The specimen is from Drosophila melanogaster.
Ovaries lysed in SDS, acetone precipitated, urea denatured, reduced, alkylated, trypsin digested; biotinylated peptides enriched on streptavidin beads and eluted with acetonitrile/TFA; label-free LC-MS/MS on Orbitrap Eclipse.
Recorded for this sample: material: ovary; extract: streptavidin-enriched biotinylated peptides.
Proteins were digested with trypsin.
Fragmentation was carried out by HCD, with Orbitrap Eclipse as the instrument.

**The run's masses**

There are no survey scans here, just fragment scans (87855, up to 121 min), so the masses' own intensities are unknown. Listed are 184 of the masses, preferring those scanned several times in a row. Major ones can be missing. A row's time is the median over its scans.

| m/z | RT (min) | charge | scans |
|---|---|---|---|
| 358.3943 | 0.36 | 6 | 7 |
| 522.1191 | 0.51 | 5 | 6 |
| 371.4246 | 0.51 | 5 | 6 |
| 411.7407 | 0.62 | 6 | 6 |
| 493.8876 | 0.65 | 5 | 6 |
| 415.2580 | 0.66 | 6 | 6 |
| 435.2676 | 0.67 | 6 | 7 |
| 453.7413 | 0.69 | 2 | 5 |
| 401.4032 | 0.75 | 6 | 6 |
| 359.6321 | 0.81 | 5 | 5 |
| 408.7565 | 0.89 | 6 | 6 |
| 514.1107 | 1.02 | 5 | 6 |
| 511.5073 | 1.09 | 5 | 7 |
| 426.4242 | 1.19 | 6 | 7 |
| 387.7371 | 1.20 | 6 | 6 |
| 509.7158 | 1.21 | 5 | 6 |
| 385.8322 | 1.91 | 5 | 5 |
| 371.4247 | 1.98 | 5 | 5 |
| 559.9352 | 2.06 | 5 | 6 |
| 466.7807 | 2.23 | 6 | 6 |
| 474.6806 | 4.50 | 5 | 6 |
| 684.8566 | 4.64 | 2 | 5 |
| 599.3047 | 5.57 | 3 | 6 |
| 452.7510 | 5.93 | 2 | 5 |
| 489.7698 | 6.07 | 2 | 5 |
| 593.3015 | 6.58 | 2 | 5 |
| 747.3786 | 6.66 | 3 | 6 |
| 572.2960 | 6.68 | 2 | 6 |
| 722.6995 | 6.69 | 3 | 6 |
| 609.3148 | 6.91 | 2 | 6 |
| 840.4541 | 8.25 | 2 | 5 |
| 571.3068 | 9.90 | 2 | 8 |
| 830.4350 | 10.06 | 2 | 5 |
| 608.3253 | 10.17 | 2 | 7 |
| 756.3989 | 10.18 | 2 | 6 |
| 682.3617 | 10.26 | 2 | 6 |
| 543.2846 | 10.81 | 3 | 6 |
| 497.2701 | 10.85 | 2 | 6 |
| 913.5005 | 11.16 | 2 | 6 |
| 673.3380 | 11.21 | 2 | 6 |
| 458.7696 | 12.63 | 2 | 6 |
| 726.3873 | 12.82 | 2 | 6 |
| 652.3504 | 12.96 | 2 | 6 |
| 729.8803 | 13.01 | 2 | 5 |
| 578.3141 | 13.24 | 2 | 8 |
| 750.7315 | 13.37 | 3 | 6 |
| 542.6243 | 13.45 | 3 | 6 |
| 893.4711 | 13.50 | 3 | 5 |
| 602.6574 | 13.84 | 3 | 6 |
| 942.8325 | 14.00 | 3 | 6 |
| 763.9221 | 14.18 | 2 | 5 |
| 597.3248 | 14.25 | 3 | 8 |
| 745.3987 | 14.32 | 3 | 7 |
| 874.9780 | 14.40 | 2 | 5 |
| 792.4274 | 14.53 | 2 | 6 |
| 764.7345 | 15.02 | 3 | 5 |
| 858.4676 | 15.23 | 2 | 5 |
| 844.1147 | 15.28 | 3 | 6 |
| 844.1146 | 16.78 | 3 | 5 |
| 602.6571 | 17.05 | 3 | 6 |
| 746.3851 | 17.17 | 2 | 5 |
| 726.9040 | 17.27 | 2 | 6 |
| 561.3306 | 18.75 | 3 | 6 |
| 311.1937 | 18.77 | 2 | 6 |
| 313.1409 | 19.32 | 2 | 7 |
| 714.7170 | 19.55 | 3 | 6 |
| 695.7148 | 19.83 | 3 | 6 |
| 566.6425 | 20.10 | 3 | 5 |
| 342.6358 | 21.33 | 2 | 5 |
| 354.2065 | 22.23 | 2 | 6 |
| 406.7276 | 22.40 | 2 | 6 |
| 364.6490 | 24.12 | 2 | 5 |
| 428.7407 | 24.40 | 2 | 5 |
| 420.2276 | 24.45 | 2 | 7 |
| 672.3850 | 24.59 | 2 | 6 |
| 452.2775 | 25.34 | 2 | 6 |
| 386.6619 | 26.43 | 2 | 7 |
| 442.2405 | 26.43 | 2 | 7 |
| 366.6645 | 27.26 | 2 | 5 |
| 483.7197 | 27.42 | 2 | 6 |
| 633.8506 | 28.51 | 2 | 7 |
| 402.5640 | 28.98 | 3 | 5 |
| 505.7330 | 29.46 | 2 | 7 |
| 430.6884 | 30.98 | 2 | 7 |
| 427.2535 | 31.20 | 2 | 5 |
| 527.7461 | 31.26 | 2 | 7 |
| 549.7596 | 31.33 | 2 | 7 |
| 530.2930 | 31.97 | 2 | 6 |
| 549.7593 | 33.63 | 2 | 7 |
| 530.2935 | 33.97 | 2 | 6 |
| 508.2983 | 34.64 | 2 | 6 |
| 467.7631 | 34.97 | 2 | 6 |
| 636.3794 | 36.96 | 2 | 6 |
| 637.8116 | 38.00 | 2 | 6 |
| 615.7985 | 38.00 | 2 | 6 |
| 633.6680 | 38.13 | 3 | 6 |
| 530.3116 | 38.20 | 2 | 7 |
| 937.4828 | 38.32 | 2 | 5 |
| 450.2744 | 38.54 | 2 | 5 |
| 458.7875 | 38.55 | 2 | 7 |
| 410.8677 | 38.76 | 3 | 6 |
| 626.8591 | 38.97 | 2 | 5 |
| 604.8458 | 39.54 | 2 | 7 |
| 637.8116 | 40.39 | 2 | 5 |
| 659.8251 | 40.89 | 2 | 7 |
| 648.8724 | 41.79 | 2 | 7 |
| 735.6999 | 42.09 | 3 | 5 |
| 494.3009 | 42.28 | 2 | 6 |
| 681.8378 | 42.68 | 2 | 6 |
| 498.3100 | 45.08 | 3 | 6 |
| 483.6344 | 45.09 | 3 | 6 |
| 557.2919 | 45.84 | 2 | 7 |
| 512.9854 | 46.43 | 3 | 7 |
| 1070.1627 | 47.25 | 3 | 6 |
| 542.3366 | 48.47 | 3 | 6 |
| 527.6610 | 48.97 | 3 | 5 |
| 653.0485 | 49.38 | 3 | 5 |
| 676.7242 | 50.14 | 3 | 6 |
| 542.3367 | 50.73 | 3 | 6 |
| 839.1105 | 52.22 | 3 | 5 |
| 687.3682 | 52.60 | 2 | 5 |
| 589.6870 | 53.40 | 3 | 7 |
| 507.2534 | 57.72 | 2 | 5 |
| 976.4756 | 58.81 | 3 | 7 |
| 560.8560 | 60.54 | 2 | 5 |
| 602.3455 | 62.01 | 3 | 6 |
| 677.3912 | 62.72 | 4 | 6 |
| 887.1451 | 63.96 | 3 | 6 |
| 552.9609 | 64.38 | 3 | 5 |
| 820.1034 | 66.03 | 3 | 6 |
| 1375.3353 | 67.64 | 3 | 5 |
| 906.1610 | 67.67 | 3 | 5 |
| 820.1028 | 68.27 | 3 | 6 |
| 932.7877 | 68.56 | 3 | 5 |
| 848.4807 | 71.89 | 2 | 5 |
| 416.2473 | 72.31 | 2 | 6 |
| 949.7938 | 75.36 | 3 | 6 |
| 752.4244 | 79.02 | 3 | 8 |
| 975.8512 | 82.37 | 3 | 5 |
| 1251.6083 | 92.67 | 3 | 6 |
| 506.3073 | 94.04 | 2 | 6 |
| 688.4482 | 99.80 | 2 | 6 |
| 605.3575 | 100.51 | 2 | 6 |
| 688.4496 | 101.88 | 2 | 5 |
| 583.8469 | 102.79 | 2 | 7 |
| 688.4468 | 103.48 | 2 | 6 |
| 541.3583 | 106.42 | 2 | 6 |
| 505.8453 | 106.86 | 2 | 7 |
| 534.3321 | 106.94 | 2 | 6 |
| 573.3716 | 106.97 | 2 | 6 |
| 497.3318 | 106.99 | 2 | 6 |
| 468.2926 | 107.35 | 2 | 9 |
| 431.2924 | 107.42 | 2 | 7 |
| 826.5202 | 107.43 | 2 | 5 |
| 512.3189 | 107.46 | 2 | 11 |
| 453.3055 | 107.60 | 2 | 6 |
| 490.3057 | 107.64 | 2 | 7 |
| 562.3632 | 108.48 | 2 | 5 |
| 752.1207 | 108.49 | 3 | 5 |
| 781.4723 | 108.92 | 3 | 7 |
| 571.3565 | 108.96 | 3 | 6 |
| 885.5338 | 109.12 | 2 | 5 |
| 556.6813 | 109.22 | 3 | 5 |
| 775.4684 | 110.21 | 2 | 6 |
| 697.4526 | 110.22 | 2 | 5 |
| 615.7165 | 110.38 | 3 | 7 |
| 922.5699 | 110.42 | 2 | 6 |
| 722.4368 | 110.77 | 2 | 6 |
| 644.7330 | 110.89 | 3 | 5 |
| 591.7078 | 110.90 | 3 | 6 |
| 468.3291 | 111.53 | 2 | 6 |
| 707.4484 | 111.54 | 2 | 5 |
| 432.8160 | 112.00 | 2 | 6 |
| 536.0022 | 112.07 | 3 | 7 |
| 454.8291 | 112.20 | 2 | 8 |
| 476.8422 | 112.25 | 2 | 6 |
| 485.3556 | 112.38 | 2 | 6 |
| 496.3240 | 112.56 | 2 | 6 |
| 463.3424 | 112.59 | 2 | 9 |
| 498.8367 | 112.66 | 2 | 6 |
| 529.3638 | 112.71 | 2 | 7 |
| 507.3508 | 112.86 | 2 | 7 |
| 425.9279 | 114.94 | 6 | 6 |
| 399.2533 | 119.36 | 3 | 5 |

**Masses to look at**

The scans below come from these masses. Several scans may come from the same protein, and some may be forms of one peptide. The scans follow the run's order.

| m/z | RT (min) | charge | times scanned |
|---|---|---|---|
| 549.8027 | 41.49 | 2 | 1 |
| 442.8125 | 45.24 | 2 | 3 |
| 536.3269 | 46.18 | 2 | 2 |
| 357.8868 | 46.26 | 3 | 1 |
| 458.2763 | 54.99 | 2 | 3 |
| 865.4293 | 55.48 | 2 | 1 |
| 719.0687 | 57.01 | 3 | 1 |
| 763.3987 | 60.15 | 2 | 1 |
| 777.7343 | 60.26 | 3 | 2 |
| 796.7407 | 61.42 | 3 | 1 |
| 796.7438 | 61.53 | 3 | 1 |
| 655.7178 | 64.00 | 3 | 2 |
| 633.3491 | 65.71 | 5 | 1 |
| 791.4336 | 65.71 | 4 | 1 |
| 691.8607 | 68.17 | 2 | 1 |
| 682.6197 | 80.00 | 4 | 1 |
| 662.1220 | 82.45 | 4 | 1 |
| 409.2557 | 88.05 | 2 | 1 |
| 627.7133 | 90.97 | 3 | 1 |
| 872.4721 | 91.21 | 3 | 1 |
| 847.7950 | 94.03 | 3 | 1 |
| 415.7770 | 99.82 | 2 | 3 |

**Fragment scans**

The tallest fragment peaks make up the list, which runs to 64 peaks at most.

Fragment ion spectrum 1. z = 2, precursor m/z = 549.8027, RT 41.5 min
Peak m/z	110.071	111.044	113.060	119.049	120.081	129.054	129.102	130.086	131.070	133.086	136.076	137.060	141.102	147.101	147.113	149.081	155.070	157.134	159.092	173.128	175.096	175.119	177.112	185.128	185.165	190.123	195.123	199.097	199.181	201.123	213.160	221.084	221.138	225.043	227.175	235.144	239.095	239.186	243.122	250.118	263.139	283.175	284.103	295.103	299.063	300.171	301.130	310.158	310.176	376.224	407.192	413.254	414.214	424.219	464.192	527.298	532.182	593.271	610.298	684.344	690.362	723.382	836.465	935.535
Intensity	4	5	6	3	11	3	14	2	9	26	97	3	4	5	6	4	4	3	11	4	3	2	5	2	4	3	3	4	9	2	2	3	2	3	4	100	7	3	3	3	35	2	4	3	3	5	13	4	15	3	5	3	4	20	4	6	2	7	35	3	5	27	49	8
Match: YVIIWNYK (0.99)
Source protein: Fasciclin-1 (Fas1, P10674)
Matched peaks: y1 (147.113); y2 (310.176); y3 (424.219); y4 (610.298); y5 (723.382); y6 (836.465); y7 (935.535); b2 (263.139); b3 (376.224); y1-H2O (129.102); y1-NH3 (130.086); y3-NH3 (407.192); y4-NH3 (593.271); a2 (235.144); internal-VI-CO (185.165); internal-II-CO (199.181); internal-VI (213.160); internal-II (227.175); internal-IW (300.171); internal-WN (301.130); internal-IIW (413.254); internal-IWN (414.214); internal-WNY (464.192); internal-IIWN (527.298); Y immonium (136.076); W immonium (159.092)

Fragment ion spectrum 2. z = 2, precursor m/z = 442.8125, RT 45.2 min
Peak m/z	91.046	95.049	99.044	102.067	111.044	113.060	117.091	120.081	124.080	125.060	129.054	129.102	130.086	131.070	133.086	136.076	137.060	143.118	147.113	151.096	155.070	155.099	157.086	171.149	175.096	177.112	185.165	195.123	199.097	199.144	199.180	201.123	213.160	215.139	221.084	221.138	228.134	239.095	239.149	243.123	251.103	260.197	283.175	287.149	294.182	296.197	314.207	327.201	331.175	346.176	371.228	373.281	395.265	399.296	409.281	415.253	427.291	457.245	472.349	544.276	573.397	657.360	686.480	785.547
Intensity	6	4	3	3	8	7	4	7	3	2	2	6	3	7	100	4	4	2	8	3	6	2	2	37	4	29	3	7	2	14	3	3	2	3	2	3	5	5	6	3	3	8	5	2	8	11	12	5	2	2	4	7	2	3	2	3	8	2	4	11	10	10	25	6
Match: VVITVLLK (0.99)
Source protein: RH27607p (Sgt1, Q8SY87)
Matched peaks: y1 (147.113); y2 (260.197); y3 (373.281); y4 (472.349); y5 (573.397); y6 (686.480); y7 (785.547); b2 (199.144); y1-H2O (129.102); y1-NH3 (130.086); b4-H2O (395.265); a2 (171.149); internal-VIT-H2O (296.197); internal-VIT (314.207); internal-ITVL (427.291)

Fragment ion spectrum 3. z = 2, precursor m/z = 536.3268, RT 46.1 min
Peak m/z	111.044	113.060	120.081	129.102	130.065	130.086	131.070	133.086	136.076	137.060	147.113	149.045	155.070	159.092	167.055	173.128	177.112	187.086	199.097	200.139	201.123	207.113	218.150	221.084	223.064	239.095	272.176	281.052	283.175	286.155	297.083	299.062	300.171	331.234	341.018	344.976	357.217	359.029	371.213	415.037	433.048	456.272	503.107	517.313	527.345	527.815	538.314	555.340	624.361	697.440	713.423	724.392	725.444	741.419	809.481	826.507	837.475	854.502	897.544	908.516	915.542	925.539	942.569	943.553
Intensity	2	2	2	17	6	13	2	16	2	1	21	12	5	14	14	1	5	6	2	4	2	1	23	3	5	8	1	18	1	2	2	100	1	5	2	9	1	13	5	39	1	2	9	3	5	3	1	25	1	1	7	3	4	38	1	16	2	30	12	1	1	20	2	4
Match: RLWVWLAK (0.99)
Source protein: Adenylosuccinate lyase (Adsl, Q95SP9)
Matched peaks: y1 (147.113); y2 (218.150); y3 (331.234); y4 (517.313); y7 (915.542); b3 (456.272); b4 (555.340); b5 (741.419); b5 2+ (371.213); b6 (854.502); b7 (925.539); y1-H2O (129.102); y1-NH3 (130.086); y2-H2O (200.139); y2-NH3 (201.123); b4-NH3 (538.314); b5-NH3 (724.392); b6-NH3 (837.475); b7-NH3 (908.516); a4 (527.345); a5 (713.423); a6 (826.507); a7 (897.544); precursor-NH3 2+ (527.815); W immonium (159.092)

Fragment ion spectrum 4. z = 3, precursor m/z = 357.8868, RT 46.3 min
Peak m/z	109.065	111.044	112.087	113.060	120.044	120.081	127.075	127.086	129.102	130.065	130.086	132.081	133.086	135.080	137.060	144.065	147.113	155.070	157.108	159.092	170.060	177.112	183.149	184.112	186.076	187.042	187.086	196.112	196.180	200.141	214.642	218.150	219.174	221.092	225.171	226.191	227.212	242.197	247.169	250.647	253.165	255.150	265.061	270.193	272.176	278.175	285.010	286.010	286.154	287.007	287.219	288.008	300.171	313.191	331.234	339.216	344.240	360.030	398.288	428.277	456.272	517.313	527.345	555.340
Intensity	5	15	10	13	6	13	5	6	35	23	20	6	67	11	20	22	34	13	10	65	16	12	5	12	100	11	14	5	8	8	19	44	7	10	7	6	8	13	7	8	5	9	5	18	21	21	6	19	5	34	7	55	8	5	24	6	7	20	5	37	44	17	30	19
The same neutral mass as scan 3, at another charge and at about the same time. Shared peaks include scan 3's b3, b4, y1, y2, y3 and y4.
Match: RLWVWLAK (0.99)
Source protein: Adenylosuccinate lyase (Adsl, Q95SP9)
Matched peaks: y1 (147.113); y2 (218.150); y3 (331.234); y4 (517.313); b2 (270.193); b3 (456.272); b4 (555.340); b4 2+ (278.175); y1-H2O (129.102); y1-NH3 (130.086); y2-H2O (200.141); y4-NH3 2+ (250.647); b2-NH3 (253.165); b2-NH3 2+ (127.086); a2 (242.197); a3 (428.277); a4 (527.345); R-NH3 immonium (112.087); W immonium (159.092)

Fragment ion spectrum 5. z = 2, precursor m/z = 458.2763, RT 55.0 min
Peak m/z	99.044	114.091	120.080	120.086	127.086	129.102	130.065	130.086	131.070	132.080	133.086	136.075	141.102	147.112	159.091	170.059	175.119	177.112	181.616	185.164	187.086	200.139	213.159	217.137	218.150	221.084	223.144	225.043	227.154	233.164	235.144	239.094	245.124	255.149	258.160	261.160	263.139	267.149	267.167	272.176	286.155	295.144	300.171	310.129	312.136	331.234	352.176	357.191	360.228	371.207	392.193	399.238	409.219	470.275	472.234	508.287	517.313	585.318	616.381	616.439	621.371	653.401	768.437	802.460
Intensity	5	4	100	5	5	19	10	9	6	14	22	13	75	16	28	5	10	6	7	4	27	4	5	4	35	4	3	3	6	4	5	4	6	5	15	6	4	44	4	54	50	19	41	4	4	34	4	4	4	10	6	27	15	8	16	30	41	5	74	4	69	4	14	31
Compared with scan 4, this peptide measures about 156.10 Da lighter. The peaks in common include that scan's y1, y2, y3 and y4. Moved by the same mass: scan 4's b3 to 300.171 (b2 here), b4 to 399.238 (b3 here).
Match: LWVWLAK (0.99)
Source protein: Adenylosuccinate lyase (Adsl, Q95SP9)
Matched peaks: y1 (147.112); y2 (218.150); y3 (331.234); y4 (517.313); y5 (616.381); y6 (802.460); b2 (300.171); b3 (399.238); b4 (585.318); y1-H2O (129.102); y1-NH3 (130.086); y2-H2O (200.139); a2 (272.176); internal-WLA (371.207); internal-VWLA (470.275); internal-WVW (472.234); W immonium (159.091)

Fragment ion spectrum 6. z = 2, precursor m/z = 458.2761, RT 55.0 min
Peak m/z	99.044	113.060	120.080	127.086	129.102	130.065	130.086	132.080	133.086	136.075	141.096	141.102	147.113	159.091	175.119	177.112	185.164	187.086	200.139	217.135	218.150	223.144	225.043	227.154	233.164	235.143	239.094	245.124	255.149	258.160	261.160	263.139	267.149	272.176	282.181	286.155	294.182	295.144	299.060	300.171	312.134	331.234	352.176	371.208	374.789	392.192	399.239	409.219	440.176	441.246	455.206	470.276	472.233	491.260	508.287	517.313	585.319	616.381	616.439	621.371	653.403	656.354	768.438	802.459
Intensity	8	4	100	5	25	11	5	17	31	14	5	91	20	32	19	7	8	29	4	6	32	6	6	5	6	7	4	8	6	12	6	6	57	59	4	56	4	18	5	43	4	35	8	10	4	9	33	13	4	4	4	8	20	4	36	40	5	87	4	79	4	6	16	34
Same precursor as scan 5 and at about the same time. The peaks in common include that scan's b3, b4, y1, y2, y3, y4, y5 and y6.
Match: LWVWLAK (0.99)
Source protein: Adenylosuccinate lyase (Adsl, Q95SP9)
Matched peaks: y1 (147.113); y2 (218.150); y3 (331.234); y4 (517.313); y5 (616.381); y6 (802.459); b2 (300.171); b3 (399.239); b4 (585.319); y1-H2O (129.102); y1-NH3 (130.086); y2-H2O (200.139); a2 (272.176); internal-WLA (371.208); internal-VWLA (470.276); internal-WVW (472.233); W immonium (159.091)

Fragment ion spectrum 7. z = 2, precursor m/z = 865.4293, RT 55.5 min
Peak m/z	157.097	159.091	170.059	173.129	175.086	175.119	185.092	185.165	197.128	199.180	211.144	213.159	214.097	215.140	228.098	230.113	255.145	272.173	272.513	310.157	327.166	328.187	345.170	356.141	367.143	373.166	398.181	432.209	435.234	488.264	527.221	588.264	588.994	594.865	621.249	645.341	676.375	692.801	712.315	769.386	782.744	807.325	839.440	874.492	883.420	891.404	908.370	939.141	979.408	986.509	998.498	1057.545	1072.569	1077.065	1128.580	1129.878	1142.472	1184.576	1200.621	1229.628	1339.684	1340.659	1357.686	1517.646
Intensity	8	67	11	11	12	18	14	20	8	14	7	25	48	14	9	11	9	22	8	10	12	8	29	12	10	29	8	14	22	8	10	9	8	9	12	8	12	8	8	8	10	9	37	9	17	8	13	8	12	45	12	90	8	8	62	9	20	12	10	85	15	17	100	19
Match: WWQTAAFYQIYPR (0.99)
Source protein: alpha-glucosidase (Mal-A5, Q5U124)
Matched peaks: y1 (175.119); y2 (272.173); y3 (435.234); y5 (676.375); y6 (839.440); y7 (986.509); y8 (1057.545); y9 (1128.580); y10 (1229.628); y11 (1357.686); b2 (373.166); y2-NH3 (255.145); y11-H2O (1339.684); y11-NH3 (1340.659); a2 (345.170); internal-QT (230.113); W immonium (159.091)

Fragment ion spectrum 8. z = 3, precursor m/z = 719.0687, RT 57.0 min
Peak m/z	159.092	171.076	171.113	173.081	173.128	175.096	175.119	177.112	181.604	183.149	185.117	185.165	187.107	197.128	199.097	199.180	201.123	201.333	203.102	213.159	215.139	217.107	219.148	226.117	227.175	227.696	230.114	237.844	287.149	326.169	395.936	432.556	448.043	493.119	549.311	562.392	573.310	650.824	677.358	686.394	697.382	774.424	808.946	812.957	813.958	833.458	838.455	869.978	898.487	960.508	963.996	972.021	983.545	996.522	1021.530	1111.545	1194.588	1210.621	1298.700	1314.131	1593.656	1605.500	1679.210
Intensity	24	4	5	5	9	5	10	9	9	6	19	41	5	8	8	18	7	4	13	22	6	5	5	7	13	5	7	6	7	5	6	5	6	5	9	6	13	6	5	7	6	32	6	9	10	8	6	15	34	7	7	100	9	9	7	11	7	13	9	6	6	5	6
Match: LVFGNGLRPQIWPQFVQR (0.99)
Source protein: long-chain-fatty-acid--CoA ligase (Fatp1, E1JHE4)
Matched peaks: y1 (175.119); y4 (549.311); y6 (774.424); y7 (960.508); y10 (1298.700); y13 2+ (812.957); y14 2+ (869.978); y15 2+ (898.487); y16 2+ (972.021); b2 (213.159); a2 (185.165); internal-GL (171.113); internal-PQ (226.117); W immonium (159.092)

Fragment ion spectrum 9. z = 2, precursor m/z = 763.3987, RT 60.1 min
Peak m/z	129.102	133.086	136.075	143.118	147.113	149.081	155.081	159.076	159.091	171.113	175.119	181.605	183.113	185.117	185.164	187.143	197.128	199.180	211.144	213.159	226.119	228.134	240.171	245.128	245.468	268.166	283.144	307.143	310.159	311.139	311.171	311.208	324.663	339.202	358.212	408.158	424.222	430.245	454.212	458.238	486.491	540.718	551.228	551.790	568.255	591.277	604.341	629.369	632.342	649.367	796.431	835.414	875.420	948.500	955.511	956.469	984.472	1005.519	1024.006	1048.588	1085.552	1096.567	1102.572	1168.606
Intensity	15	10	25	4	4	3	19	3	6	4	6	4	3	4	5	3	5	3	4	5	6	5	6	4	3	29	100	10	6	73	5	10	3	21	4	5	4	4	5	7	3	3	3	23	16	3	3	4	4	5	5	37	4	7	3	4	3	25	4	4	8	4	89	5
Match: FYLPGLAPVNFC(+57.02)K (0.99)
Source protein: Transmembrane 9 superfamily member (TM9SF2, Q9VIK1)
Matched peaks: y1 (147.113); y2 (307.143); y3 (454.212); y4 (568.255); y7 (835.414); y8 (948.500); y9 (1005.519); y10 (1102.572); y10 2+ (551.790); b2 (311.139); b3 (424.222); y1-H2O (129.102); y4-NH3 (551.228); y10-NH3 (1085.552); a2 (283.144); internal-GL-CO (143.118); internal-PG (155.081); internal-GL (171.113); internal-PV (197.128); internal-LP (211.144); internal-LPG (268.166); internal-PVN (311.171); internal-PGLA (339.202); internal-PVNF (458.238); Y immonium (136.075)

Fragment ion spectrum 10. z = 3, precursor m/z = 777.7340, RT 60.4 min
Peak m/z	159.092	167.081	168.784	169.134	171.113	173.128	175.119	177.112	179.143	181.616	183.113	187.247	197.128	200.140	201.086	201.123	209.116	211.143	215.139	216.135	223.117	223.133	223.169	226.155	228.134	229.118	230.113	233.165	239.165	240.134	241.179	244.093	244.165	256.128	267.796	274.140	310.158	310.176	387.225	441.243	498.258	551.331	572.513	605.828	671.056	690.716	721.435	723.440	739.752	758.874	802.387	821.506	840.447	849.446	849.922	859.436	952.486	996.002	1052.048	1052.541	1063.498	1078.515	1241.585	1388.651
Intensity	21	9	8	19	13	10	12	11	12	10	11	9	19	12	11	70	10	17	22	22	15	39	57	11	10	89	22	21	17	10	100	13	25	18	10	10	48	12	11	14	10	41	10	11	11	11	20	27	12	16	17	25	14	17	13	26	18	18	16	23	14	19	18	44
Match: VELSSVISKFYNDYVQNTPK (0.90)
Source protein: Dolichyl-diphosphooligosaccharide--protein glycosyltransferase subunit DAD1 (Dad1, Q9VLM5)
Matched peaks: y2 (244.165); y7 (849.446); y9 (1078.515); y10 (1241.585); y11 (1388.651); y12 2+ (758.874); y13 2+ (802.387); y18 2+ (1052.048); b2 (229.118); y2-H2O (226.155); y4-H2O (441.243); y14-H2O 2+ (849.922); b5-H2O (498.258); a2 (201.123); internal-SSV-H2O (256.128); internal-SSV (274.140); internal-LSSV (387.225); y18 2+ M+1 (1052.541)

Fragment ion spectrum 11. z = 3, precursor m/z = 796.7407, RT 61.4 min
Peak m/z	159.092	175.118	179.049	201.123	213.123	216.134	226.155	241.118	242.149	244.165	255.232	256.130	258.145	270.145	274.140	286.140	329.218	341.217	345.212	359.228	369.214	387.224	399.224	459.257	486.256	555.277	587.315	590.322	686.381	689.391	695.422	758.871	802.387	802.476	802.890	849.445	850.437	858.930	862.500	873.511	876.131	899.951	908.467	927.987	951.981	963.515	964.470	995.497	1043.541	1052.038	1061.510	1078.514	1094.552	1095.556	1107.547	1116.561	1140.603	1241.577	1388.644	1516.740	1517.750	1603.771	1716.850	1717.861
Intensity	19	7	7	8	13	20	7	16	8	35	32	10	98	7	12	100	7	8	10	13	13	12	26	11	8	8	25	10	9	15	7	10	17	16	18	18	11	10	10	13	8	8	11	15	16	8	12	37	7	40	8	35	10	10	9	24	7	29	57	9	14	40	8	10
Relative to scan 10, the neutral mass is about 57.02 Da heavier. The peaks in common include that scan's y2, y7, y9, y10, y11, y12 2+, y13 2+ and y18 2+. Moved by the same mass: that scan's b2 to 286.140.
Match: (+57.02)-VELSSVISKFYNDYVQNTPK (0.70)
Source protein: Dolichyl-diphosphooligosaccharide--protein glycosyltransferase subunit DAD1 (Dad1, Q9VLM5), if the peptide is right
Matched peaks: y2 (244.165); y3 (345.212); y4 (459.257); y5 (587.315); y6 (686.381); y7 (849.445); y8 (964.470); y9 (1078.514); y10 (1241.577); y11 (1388.644); y12 (1516.740); y12 2+ (758.871); y13 (1603.771); y13 2+ (802.387); y14 (1716.850); y14 2+ (858.930); y15 2+ (908.467); y16 2+ (951.981); y17 2+ (995.497); y18 2+ (1052.038); y19 2+ (1116.561); b2 (286.140); b3 (399.224); b4 (486.256); y2-H2O (226.155); y15-NH3 2+ (899.951); y19-H2O 2+ (1107.547); b5-H2O (555.277); a2 (258.145); internal-LS (201.123); internal-SK (216.134); internal-SSV-H2O (256.130); internal-SSV (274.140); internal-ISK (329.218); internal-LSSV (387.224); y13 2+ M+1 (802.890); y12 M+1 (1517.750); y14 M+1 (1717.861)

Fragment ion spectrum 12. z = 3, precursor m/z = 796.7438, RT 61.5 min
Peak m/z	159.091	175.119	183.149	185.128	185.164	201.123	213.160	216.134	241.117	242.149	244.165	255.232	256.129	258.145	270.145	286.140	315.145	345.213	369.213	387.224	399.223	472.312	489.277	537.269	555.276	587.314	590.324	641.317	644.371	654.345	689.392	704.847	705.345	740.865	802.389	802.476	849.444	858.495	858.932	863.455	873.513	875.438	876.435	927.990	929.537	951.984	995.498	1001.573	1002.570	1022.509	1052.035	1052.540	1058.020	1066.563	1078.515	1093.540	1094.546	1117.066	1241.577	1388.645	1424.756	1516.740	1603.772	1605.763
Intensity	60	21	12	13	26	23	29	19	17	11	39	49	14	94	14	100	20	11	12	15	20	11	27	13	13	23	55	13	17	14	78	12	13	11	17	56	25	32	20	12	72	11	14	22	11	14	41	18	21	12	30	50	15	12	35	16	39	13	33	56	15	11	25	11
Against scan 10, the neutral mass is about 57.03 Da heavier. Recurring here: that scan's y2, y7, y9, y10, y11, y13 2+ and y18 2+. Shifted by that mass: scan 10's b2 to 286.140.
Match: (+57.02)-VELSSVISKFYNDYVQNTPK (0.60); alternatively VE(+57.02)LSSVISKFYNDYVQNTPK (0.10)
Source protein: Dolichyl-diphosphooligosaccharide--protein glycosyltransferase subunit DAD1 (Dad1, Q9VLM5), if the peptide is right
Matched peaks (first sequence): y2 (244.165); y3 (345.213); y5 (587.314); y7 (849.444); y9 (1078.515); y10 (1241.577); y11 (1388.645); y12 (1516.740); y13 (1603.772); y13 2+ (802.389); y14 2+ (858.932); y16 2+ (951.984); y17 2+ (995.498); y18 2+ (1052.035); b2 (286.140); b3 (399.223); b17 2+ (1022.509); b5-H2O (555.276); b6-H2O (654.345); a2 (258.145); internal-LSSV (387.224); y18 2+ M+1 (1052.540)

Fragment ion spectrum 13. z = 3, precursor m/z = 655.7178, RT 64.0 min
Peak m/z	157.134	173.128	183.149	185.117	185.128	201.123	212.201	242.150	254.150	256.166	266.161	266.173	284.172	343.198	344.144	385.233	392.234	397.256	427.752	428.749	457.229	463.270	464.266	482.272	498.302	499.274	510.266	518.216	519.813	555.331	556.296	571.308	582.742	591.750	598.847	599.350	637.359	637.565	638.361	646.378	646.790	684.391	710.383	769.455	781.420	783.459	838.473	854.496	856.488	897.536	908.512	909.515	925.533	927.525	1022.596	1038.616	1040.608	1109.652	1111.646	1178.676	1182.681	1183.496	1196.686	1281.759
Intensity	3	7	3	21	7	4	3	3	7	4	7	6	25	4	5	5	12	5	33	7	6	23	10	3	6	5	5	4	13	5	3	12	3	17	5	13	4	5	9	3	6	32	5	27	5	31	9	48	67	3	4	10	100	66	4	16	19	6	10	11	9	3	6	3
Match: KVDVEIVAALASLGTTIHK (0.99)
Source protein: Adenylosuccinate lyase (Adsl, Q95SP9)
Matched peaks: y2 (284.172); y3 (397.256); y4 (498.302); y5 (599.350); y7 (769.455); y7 2+ (385.233); y8 (856.488); y8 2+ (428.749); y9 (927.525); y9 2+ (464.266); y10 (1040.608); y11 (1111.646); y12 (1182.681); y13 (1281.759); b3 (343.198); b5 (571.308); b6 (684.391); b7 (783.459); b7 2+ (392.234); b8 (854.496); b8 2+ (427.752); b9 (925.533); b9 2+ (463.270); b10 (1038.616); b10 2+ (519.813); b11 (1109.652); b11 2+ (555.331); b12 (1196.686); b12 2+ (598.847); y2-H2O (266.161); y6-H2O (638.361); y8-H2O (838.473); y9-H2O (909.515); y10-H2O (1022.596); b9-NH3 (908.512); b12-H2O (1178.676); b13-H2O 2+ (646.378); a9 (897.536); internal-AL-CO (157.134); internal-SL-CO (173.128); internal-AL (185.128); internal-SL (201.123); internal-VAA (242.150); internal-AAL (256.166); internal-DVE (344.144); internal-DVEI (457.229)

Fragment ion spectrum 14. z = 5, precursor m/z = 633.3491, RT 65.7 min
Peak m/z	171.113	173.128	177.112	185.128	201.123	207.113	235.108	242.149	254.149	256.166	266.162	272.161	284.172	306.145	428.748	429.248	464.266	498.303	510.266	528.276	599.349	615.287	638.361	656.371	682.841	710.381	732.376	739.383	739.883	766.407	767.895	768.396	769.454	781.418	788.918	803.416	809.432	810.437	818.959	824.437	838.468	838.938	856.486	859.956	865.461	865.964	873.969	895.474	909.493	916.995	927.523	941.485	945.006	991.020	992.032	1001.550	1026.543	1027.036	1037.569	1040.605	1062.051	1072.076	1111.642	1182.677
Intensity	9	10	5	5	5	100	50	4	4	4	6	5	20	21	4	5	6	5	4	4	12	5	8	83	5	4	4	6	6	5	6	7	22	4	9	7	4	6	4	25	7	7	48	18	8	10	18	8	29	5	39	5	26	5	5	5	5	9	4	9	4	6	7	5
Against scan 13, this peptide measures about 1197.58 Da heavier. Shared peaks include scan 13's y7, y8, y8 2+, y9, y9 2+, y10, y11 and y12. Moved by the same mass, divided by the ion's charge: scan 13's b7 2+ to 991.020 (b18 2+ here), b8 2+ to 1026.543 (b19 2+ here), b9 2+ to 1062.051 (b20 2+ here).
Match: AYAVTGQTYSRKVDVEIVAALASLGTTIHK (0.90)
Source protein: Adenylosuccinate lyase (Adsl, Q95SP9)
Matched peaks: y2 (284.172); y4 (498.303); y5 (599.349); y6 (656.371); y7 (769.454); y8 (856.486); y8 2+ (428.748); y9 (927.523); y9 2+ (464.266); y10 (1040.605); y11 (1111.642); y12 (1182.677); b2 (235.108); b3 (306.145); b17 2+ (941.485); b18 2+ (991.020); b19 2+ (1026.543); b20 2+ (1062.051); y2-H2O (266.162); y6-H2O (638.361); y8-H2O (838.468); a2 (207.113); internal-AV (171.113); internal-VT-CO (173.128); internal-AL (185.128); internal-VT (201.123); internal-VAA (242.149); internal-AVT-H2O (254.149); internal-AAL (256.166); internal-AVT (272.161); b19 2+ M+1 (1027.036)

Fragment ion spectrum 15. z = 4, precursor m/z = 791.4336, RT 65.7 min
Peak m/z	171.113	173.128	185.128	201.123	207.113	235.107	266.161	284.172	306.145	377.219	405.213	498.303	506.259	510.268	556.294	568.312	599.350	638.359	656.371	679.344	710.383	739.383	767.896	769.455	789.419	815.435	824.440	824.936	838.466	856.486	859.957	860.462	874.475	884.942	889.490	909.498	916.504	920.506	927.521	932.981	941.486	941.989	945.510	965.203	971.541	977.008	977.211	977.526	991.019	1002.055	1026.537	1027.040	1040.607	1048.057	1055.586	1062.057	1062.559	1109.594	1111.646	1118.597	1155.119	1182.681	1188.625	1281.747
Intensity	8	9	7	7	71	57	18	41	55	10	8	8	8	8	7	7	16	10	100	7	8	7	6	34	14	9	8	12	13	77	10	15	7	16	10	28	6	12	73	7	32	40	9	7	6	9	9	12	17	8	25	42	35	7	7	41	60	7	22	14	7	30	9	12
The same neutral mass as scan 14, at another charge and at about the same time. Shared peaks include that scan's y5, y6, y7, y8, y9, y10, y11 and y12.
Match: AYAVTGQTYSRKVDVEIVAALASLGTTIHK (0.99)
Source protein: Adenylosuccinate lyase (Adsl, Q95SP9)
Matched peaks: y2 (284.172); y4 (498.303); y5 (599.350); y6 (656.371); y7 (769.455); y8 (856.486); y9 (927.521); y10 (1040.607); y11 (1111.646); y12 (1182.681); y13 (1281.747); b2 (235.107); b3 (306.145); b4 (405.213); b5 (506.259); b16 2+ (884.942); b17 2+ (941.486); b18 2+ (991.019); b19 2+ (1026.537); b20 2+ (1062.057); b21 2+ (1118.597); y2-H2O (266.161); y6-H2O (638.359); b17-NH3 2+ (932.981); b21-H2O 2+ (1109.594); b23-H2O 2+ (1188.625); a2 (207.113); a4 (377.219); internal-AV (171.113); internal-VT-CO (173.128); internal-AL (185.128); internal-VT (201.123); b17 2+ M+1 (941.989); b19 2+ M+1 (1027.040); b20 2+ M+1 (1062.559)

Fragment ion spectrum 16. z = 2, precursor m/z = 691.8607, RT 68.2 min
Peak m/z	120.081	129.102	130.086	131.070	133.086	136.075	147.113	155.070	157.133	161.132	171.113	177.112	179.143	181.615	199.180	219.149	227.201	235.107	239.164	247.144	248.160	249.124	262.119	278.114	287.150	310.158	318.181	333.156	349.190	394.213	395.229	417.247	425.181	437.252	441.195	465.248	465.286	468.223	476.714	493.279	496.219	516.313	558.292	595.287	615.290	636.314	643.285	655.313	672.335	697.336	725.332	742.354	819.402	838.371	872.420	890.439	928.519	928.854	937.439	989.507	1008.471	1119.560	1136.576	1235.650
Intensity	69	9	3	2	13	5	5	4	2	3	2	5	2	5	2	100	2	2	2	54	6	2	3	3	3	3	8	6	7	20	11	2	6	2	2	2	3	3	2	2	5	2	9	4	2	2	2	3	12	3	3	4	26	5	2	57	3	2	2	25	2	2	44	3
Match: FVFVAFNYFTK (0.99)
Source protein: Protein maelstrom (mael, Q9VNS0)
Matched peaks: y1 (147.113); y2 (248.160); y3 (395.229); y4 (558.292); y5 (672.335); y6 (819.402); y7 (890.439); y8 (989.507); y9 (1136.576); y10 (1235.650); b2 (247.144); b3 (394.213); b4 (493.279); y1-H2O (129.102); y1-NH3 (130.086); y5-NH3 (655.313); a2 (219.149); a4 (465.286); internal-VA (171.113); internal-FT (249.124); internal-FN (262.119); internal-NY (278.114); internal-FVA (318.181); internal-AFN (333.156); internal-VFVA (417.247); internal-FNY (425.181); internal-FVAF (465.248); internal-AFNY (496.219); F immonium (120.081); Y immonium (136.075)

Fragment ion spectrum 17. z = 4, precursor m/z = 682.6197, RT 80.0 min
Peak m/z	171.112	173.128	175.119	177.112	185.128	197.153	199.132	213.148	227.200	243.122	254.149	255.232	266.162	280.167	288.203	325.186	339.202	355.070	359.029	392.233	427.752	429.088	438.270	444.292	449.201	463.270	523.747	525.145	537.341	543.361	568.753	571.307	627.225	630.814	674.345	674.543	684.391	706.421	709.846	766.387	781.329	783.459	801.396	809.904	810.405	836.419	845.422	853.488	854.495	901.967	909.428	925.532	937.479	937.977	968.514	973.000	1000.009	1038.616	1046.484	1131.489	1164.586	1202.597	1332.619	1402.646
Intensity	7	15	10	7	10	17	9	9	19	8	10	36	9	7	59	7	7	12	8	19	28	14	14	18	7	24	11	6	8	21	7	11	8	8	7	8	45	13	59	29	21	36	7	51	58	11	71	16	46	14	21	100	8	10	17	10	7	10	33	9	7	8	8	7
Against scan 13, the neutral mass is about 762.32 Da heavier. Recurring here: that scan's b6, b7, b7 2+, b8, b8 2+, b9, b9 2+ and b10. Shifted by that mass, divided by the ion's charge: scan 13's y2 to 1046.484 (y8 here), y7 2+ to 766.387 (y13 2+ here), y8 2+ to 809.904 (y14 2+ here), y9 2+ to 845.422 (y15 2+ here).
Match: KVDVEIVAALASLGTTIHKMC(+57.02)SDLR (0.99)
Source protein: Adenylosuccinate lyase (Adsl, Q95SP9)
Matched peaks: y1 (175.119); y2 (288.203); y6 (781.329); y7 (909.428); y8 (1046.484); y8 2+ (523.747); y10 2+ (630.814); y12 2+ (709.846); y13 2+ (766.387); y14 2+ (809.904); y15 2+ (845.422); y16 2+ (901.967); y17 2+ (937.479); y18 2+ (973.000); b5 (571.307); b6 (684.391); b7 (783.459); b7 2+ (392.233); b8 (854.495); b8 2+ (427.752); b9 (925.532); b9 2+ (463.270); b10 (1038.616); y14-NH3 2+ (801.396); y15-H2O 2+ (836.419); b3-H2O (325.186); internal-VA (171.112); internal-AL (185.128); internal-HK (266.162); y14 2+ M+1 (810.405); y17 2+ M+1 (937.977)

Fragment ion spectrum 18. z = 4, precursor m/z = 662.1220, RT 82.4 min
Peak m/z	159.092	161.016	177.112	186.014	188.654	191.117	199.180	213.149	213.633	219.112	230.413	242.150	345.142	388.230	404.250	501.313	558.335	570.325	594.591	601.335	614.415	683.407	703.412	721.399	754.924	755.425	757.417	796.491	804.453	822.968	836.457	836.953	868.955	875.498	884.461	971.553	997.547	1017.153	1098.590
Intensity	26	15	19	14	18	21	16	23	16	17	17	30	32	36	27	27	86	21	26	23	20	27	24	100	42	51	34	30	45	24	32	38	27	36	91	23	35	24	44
Match: KGDVVALLLENRAEYVATWLGLSK (0.90)
Source protein: long-chain-fatty-acid--CoA ligase (Fatp1, E1JHE4)
Matched peaks: y4 (404.250); y6 (703.412); y7 (804.453); y8 (875.498); y15 2+ (868.955); b6 (570.325); b7 (683.407); b8 (796.491); b14 2+ (754.924); b15 2+ (836.457); W immonium (159.092); b14 2+ M+1 (755.425); b15 2+ M+1 (836.953)
Likely also present: FATSVIGVLTLYYGIGGVR (3+), giving b2 (219.112); y4 (388.230); y5 (501.313); y6 (558.335); y7 (721.399); y8 (884.461); y9 (997.547); y10 (1098.590)

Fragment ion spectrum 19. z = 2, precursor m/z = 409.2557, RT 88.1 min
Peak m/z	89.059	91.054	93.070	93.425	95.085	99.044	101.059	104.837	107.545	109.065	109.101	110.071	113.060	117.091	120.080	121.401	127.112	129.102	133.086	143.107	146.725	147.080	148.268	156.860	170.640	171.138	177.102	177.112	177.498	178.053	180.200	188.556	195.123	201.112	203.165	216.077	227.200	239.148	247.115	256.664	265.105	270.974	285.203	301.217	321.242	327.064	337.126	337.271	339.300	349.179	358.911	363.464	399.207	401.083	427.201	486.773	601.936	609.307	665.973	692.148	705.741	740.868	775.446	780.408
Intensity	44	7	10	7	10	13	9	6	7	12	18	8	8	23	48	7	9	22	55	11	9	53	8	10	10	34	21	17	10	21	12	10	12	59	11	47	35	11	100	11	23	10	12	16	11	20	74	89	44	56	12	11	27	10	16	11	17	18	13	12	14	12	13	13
Match: no confident match

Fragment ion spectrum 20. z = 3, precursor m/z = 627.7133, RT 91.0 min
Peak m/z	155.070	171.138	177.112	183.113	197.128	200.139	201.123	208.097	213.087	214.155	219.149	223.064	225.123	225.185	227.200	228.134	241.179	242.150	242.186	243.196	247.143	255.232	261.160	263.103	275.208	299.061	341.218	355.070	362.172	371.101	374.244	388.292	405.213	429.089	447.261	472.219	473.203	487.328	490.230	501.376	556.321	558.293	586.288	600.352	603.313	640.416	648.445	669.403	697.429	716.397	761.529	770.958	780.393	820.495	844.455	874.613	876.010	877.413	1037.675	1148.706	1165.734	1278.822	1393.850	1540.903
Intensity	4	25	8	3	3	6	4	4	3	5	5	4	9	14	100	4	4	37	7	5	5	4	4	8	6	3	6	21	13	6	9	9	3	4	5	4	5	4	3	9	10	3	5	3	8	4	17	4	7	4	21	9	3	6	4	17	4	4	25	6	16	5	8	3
Match: IQVFDIQYLLFILKK (0.99)
Source protein: Protein maelstrom (mael, Q9VNS0)
Matched peaks: y2 (275.208); y3 (388.292); y4 (501.376); y5 (648.445); y6 (761.529); y7 (874.613); y8 (1037.675); y9 (1165.734); y10 (1278.822); y11 (1393.850); y11 2+ (697.429); y12 (1540.903); y12 2+ (770.958); y13 2+ (820.495); b2 (242.150); b3 (341.218); b5 (603.313); b6 (716.397); b7 (844.455); y9-NH3 (1148.706); y14-NH3 2+ (876.010); b2-NH3 (225.123); b5-NH3 (586.288); a2 (214.155); internal-QV-CO (200.139); internal-VF-CO (219.149); internal-QV (228.134); internal-LK (242.186); internal-VF (247.143); internal-LF (261.160); internal-FD (263.103); internal-VFD (362.172); internal-LLF (374.244); internal-IQY (405.213); internal-LLFI (487.328); internal-QVFD (490.230)

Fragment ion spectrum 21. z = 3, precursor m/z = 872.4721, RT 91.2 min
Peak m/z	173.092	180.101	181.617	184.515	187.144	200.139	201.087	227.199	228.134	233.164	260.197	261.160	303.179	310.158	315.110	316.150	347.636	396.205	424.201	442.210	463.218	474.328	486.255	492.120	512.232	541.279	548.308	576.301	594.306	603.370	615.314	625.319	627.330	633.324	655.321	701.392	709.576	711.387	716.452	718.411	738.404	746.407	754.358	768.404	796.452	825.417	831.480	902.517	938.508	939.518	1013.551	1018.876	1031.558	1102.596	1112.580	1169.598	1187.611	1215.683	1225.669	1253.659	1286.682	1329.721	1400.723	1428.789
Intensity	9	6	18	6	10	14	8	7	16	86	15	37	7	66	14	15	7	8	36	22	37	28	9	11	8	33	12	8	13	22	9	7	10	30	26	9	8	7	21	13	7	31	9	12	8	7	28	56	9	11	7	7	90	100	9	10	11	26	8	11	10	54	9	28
Match: FISDLGISK(+226.08)VNLAEADLETILK (0.90)
Source protein: DNA-directed RNA polymerase III subunit RPC6 (Polr3F, Q9VD25)
Matched peaks: y2 (260.197); y3 2+ (187.144); y4 (474.328); y5 (603.370); y6 (716.452); y7 (831.480); y8 (902.517); y9 (1031.558); y10 (1102.596); y11 (1215.683); y12 (1329.721); y13 (1428.789); b2 (261.160); b4 (463.218); b5 (576.301); b6 (633.324); b7 (746.407); b9 (1187.611); b9 2+ (594.306); b10 (1286.682); b11 (1400.723); y9-H2O (1013.551); y21-H2O 2+ (1225.669); b6-H2O (615.314); b9-H2O (1169.598); a2 (233.164); a5 (548.308); a7 (718.411); internal-AE-CO (173.092); internal-NL-CO (200.139); internal-AE (201.087); internal-NL (228.134); internal-ISD (316.150); internal-SK(+226.08)-H2O (424.201); internal-SK(+226.08) (442.210); internal-SK(+226.08)V (541.279); internal-SK(+226.08)VN (655.321)

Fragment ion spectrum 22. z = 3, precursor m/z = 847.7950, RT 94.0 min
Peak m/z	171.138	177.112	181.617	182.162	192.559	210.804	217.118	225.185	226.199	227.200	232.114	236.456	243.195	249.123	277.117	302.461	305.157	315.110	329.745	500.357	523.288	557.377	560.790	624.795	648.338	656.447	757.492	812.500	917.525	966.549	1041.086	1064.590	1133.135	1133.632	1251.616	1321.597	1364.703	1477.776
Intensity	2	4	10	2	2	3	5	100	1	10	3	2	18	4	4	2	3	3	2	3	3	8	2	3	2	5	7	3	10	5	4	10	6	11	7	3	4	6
Match: FESVFPRPYGAILFC(+57.02)TVGVLLR (0.90)
Source protein: Dosage compensation regulator mle (mle, P24785)
Matched peaks: y4 (500.357); y5 (557.377); y6 (656.447); y7 (757.492); y8 (917.525); y9 (1064.590); y17 2+ (966.549); y20 2+ (1133.135); b2 (277.117); b11 (1251.616); b12 (1364.703); b13 (1477.776); a2 (249.123); y20 2+ M+1 (1133.632)

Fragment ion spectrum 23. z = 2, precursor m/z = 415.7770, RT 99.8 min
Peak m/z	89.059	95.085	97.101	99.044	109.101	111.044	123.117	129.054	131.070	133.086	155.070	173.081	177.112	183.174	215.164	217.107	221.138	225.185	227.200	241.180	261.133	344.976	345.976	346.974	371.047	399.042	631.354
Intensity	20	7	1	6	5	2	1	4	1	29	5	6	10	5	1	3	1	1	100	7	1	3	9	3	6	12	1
Match: no reliable match

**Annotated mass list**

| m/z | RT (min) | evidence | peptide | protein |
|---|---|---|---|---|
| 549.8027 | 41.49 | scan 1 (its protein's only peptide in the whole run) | YVIIWNYK | Fas1 (rests on one peptide) |
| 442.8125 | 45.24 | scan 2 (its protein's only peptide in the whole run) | VVITVLLK | Sgt1 (rests on one peptide) |
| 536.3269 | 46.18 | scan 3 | RLWVWLAK | Adsl |
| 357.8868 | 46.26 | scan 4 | RLWVWLAK | Adsl |
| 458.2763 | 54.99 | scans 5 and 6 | LWVWLAK | Adsl |
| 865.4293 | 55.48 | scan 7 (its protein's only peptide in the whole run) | WWQTAAFYQIYPR | Mal-A5 (rests on one peptide) |
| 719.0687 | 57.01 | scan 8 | LVFGNGLRPQIWPQFVQR | Fatp1 |
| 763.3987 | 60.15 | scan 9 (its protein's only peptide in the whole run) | FYLPGLAPVNFC(+57.02)K | TM9SF2 (rests on one peptide) |
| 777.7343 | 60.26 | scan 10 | VELSSVISKFYNDYVQNTPK | Dad1 |
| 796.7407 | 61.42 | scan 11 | (+57.02)-VELSSVISKFYNDYVQNTPK (uncertain) | Dad1, if the peptide is right |
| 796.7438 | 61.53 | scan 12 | (+57.02)-VELSSVISKFYNDYVQNTPK (uncertain) | Dad1, if the peptide is right |
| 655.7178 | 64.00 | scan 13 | KVDVEIVAALASLGTTIHK | Adsl |
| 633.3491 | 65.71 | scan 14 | AYAVTGQTYSRKVDVEIVAALASLGTTIHK | Adsl |
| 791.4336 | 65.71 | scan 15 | AYAVTGQTYSRKVDVEIVAALASLGTTIHK | Adsl |
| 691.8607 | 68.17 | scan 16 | FVFVAFNYFTK | mael |
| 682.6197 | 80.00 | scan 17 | KVDVEIVAALASLGTTIHKMC(+57.02)SDLR | Adsl |
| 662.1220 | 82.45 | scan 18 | KGDVVALLLENRAEYVATWLGLSK | Fatp1 |
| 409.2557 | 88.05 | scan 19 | not assigned | - |
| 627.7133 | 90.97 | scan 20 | IQVFDIQYLLFILKK | mael |
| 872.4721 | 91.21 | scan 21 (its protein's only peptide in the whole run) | FISDLGISK(+226.08)VNLAEADLETILK | Polr3F (rests on one peptide) |
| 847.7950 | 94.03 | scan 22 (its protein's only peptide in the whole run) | FESVFPRPYGAILFC(+57.02)TVGVLLR | mle (rests on one peptide) |
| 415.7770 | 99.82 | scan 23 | not assigned | - |

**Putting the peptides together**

- Scans 3, 4, 5, 6, 13, 14, 15 and 17: 5 peptides of Adenylosuccinate lyase (Adsl, Q95SP9). These scans cover residues 36-43 and 230-265 of its 481 residues.
- Scans 8 and 18: 2 peptides of long-chain-fatty-acid--CoA ligase (Fatp1, E1JHE4). These scans cover residues 225-248 and 461-478 of its 746 residues.
- Scans 16 and 20: 2 peptides of Protein maelstrom (mael, Q9VNS0). These scans cover residues 110-120 and 239-253 of its 459 residues.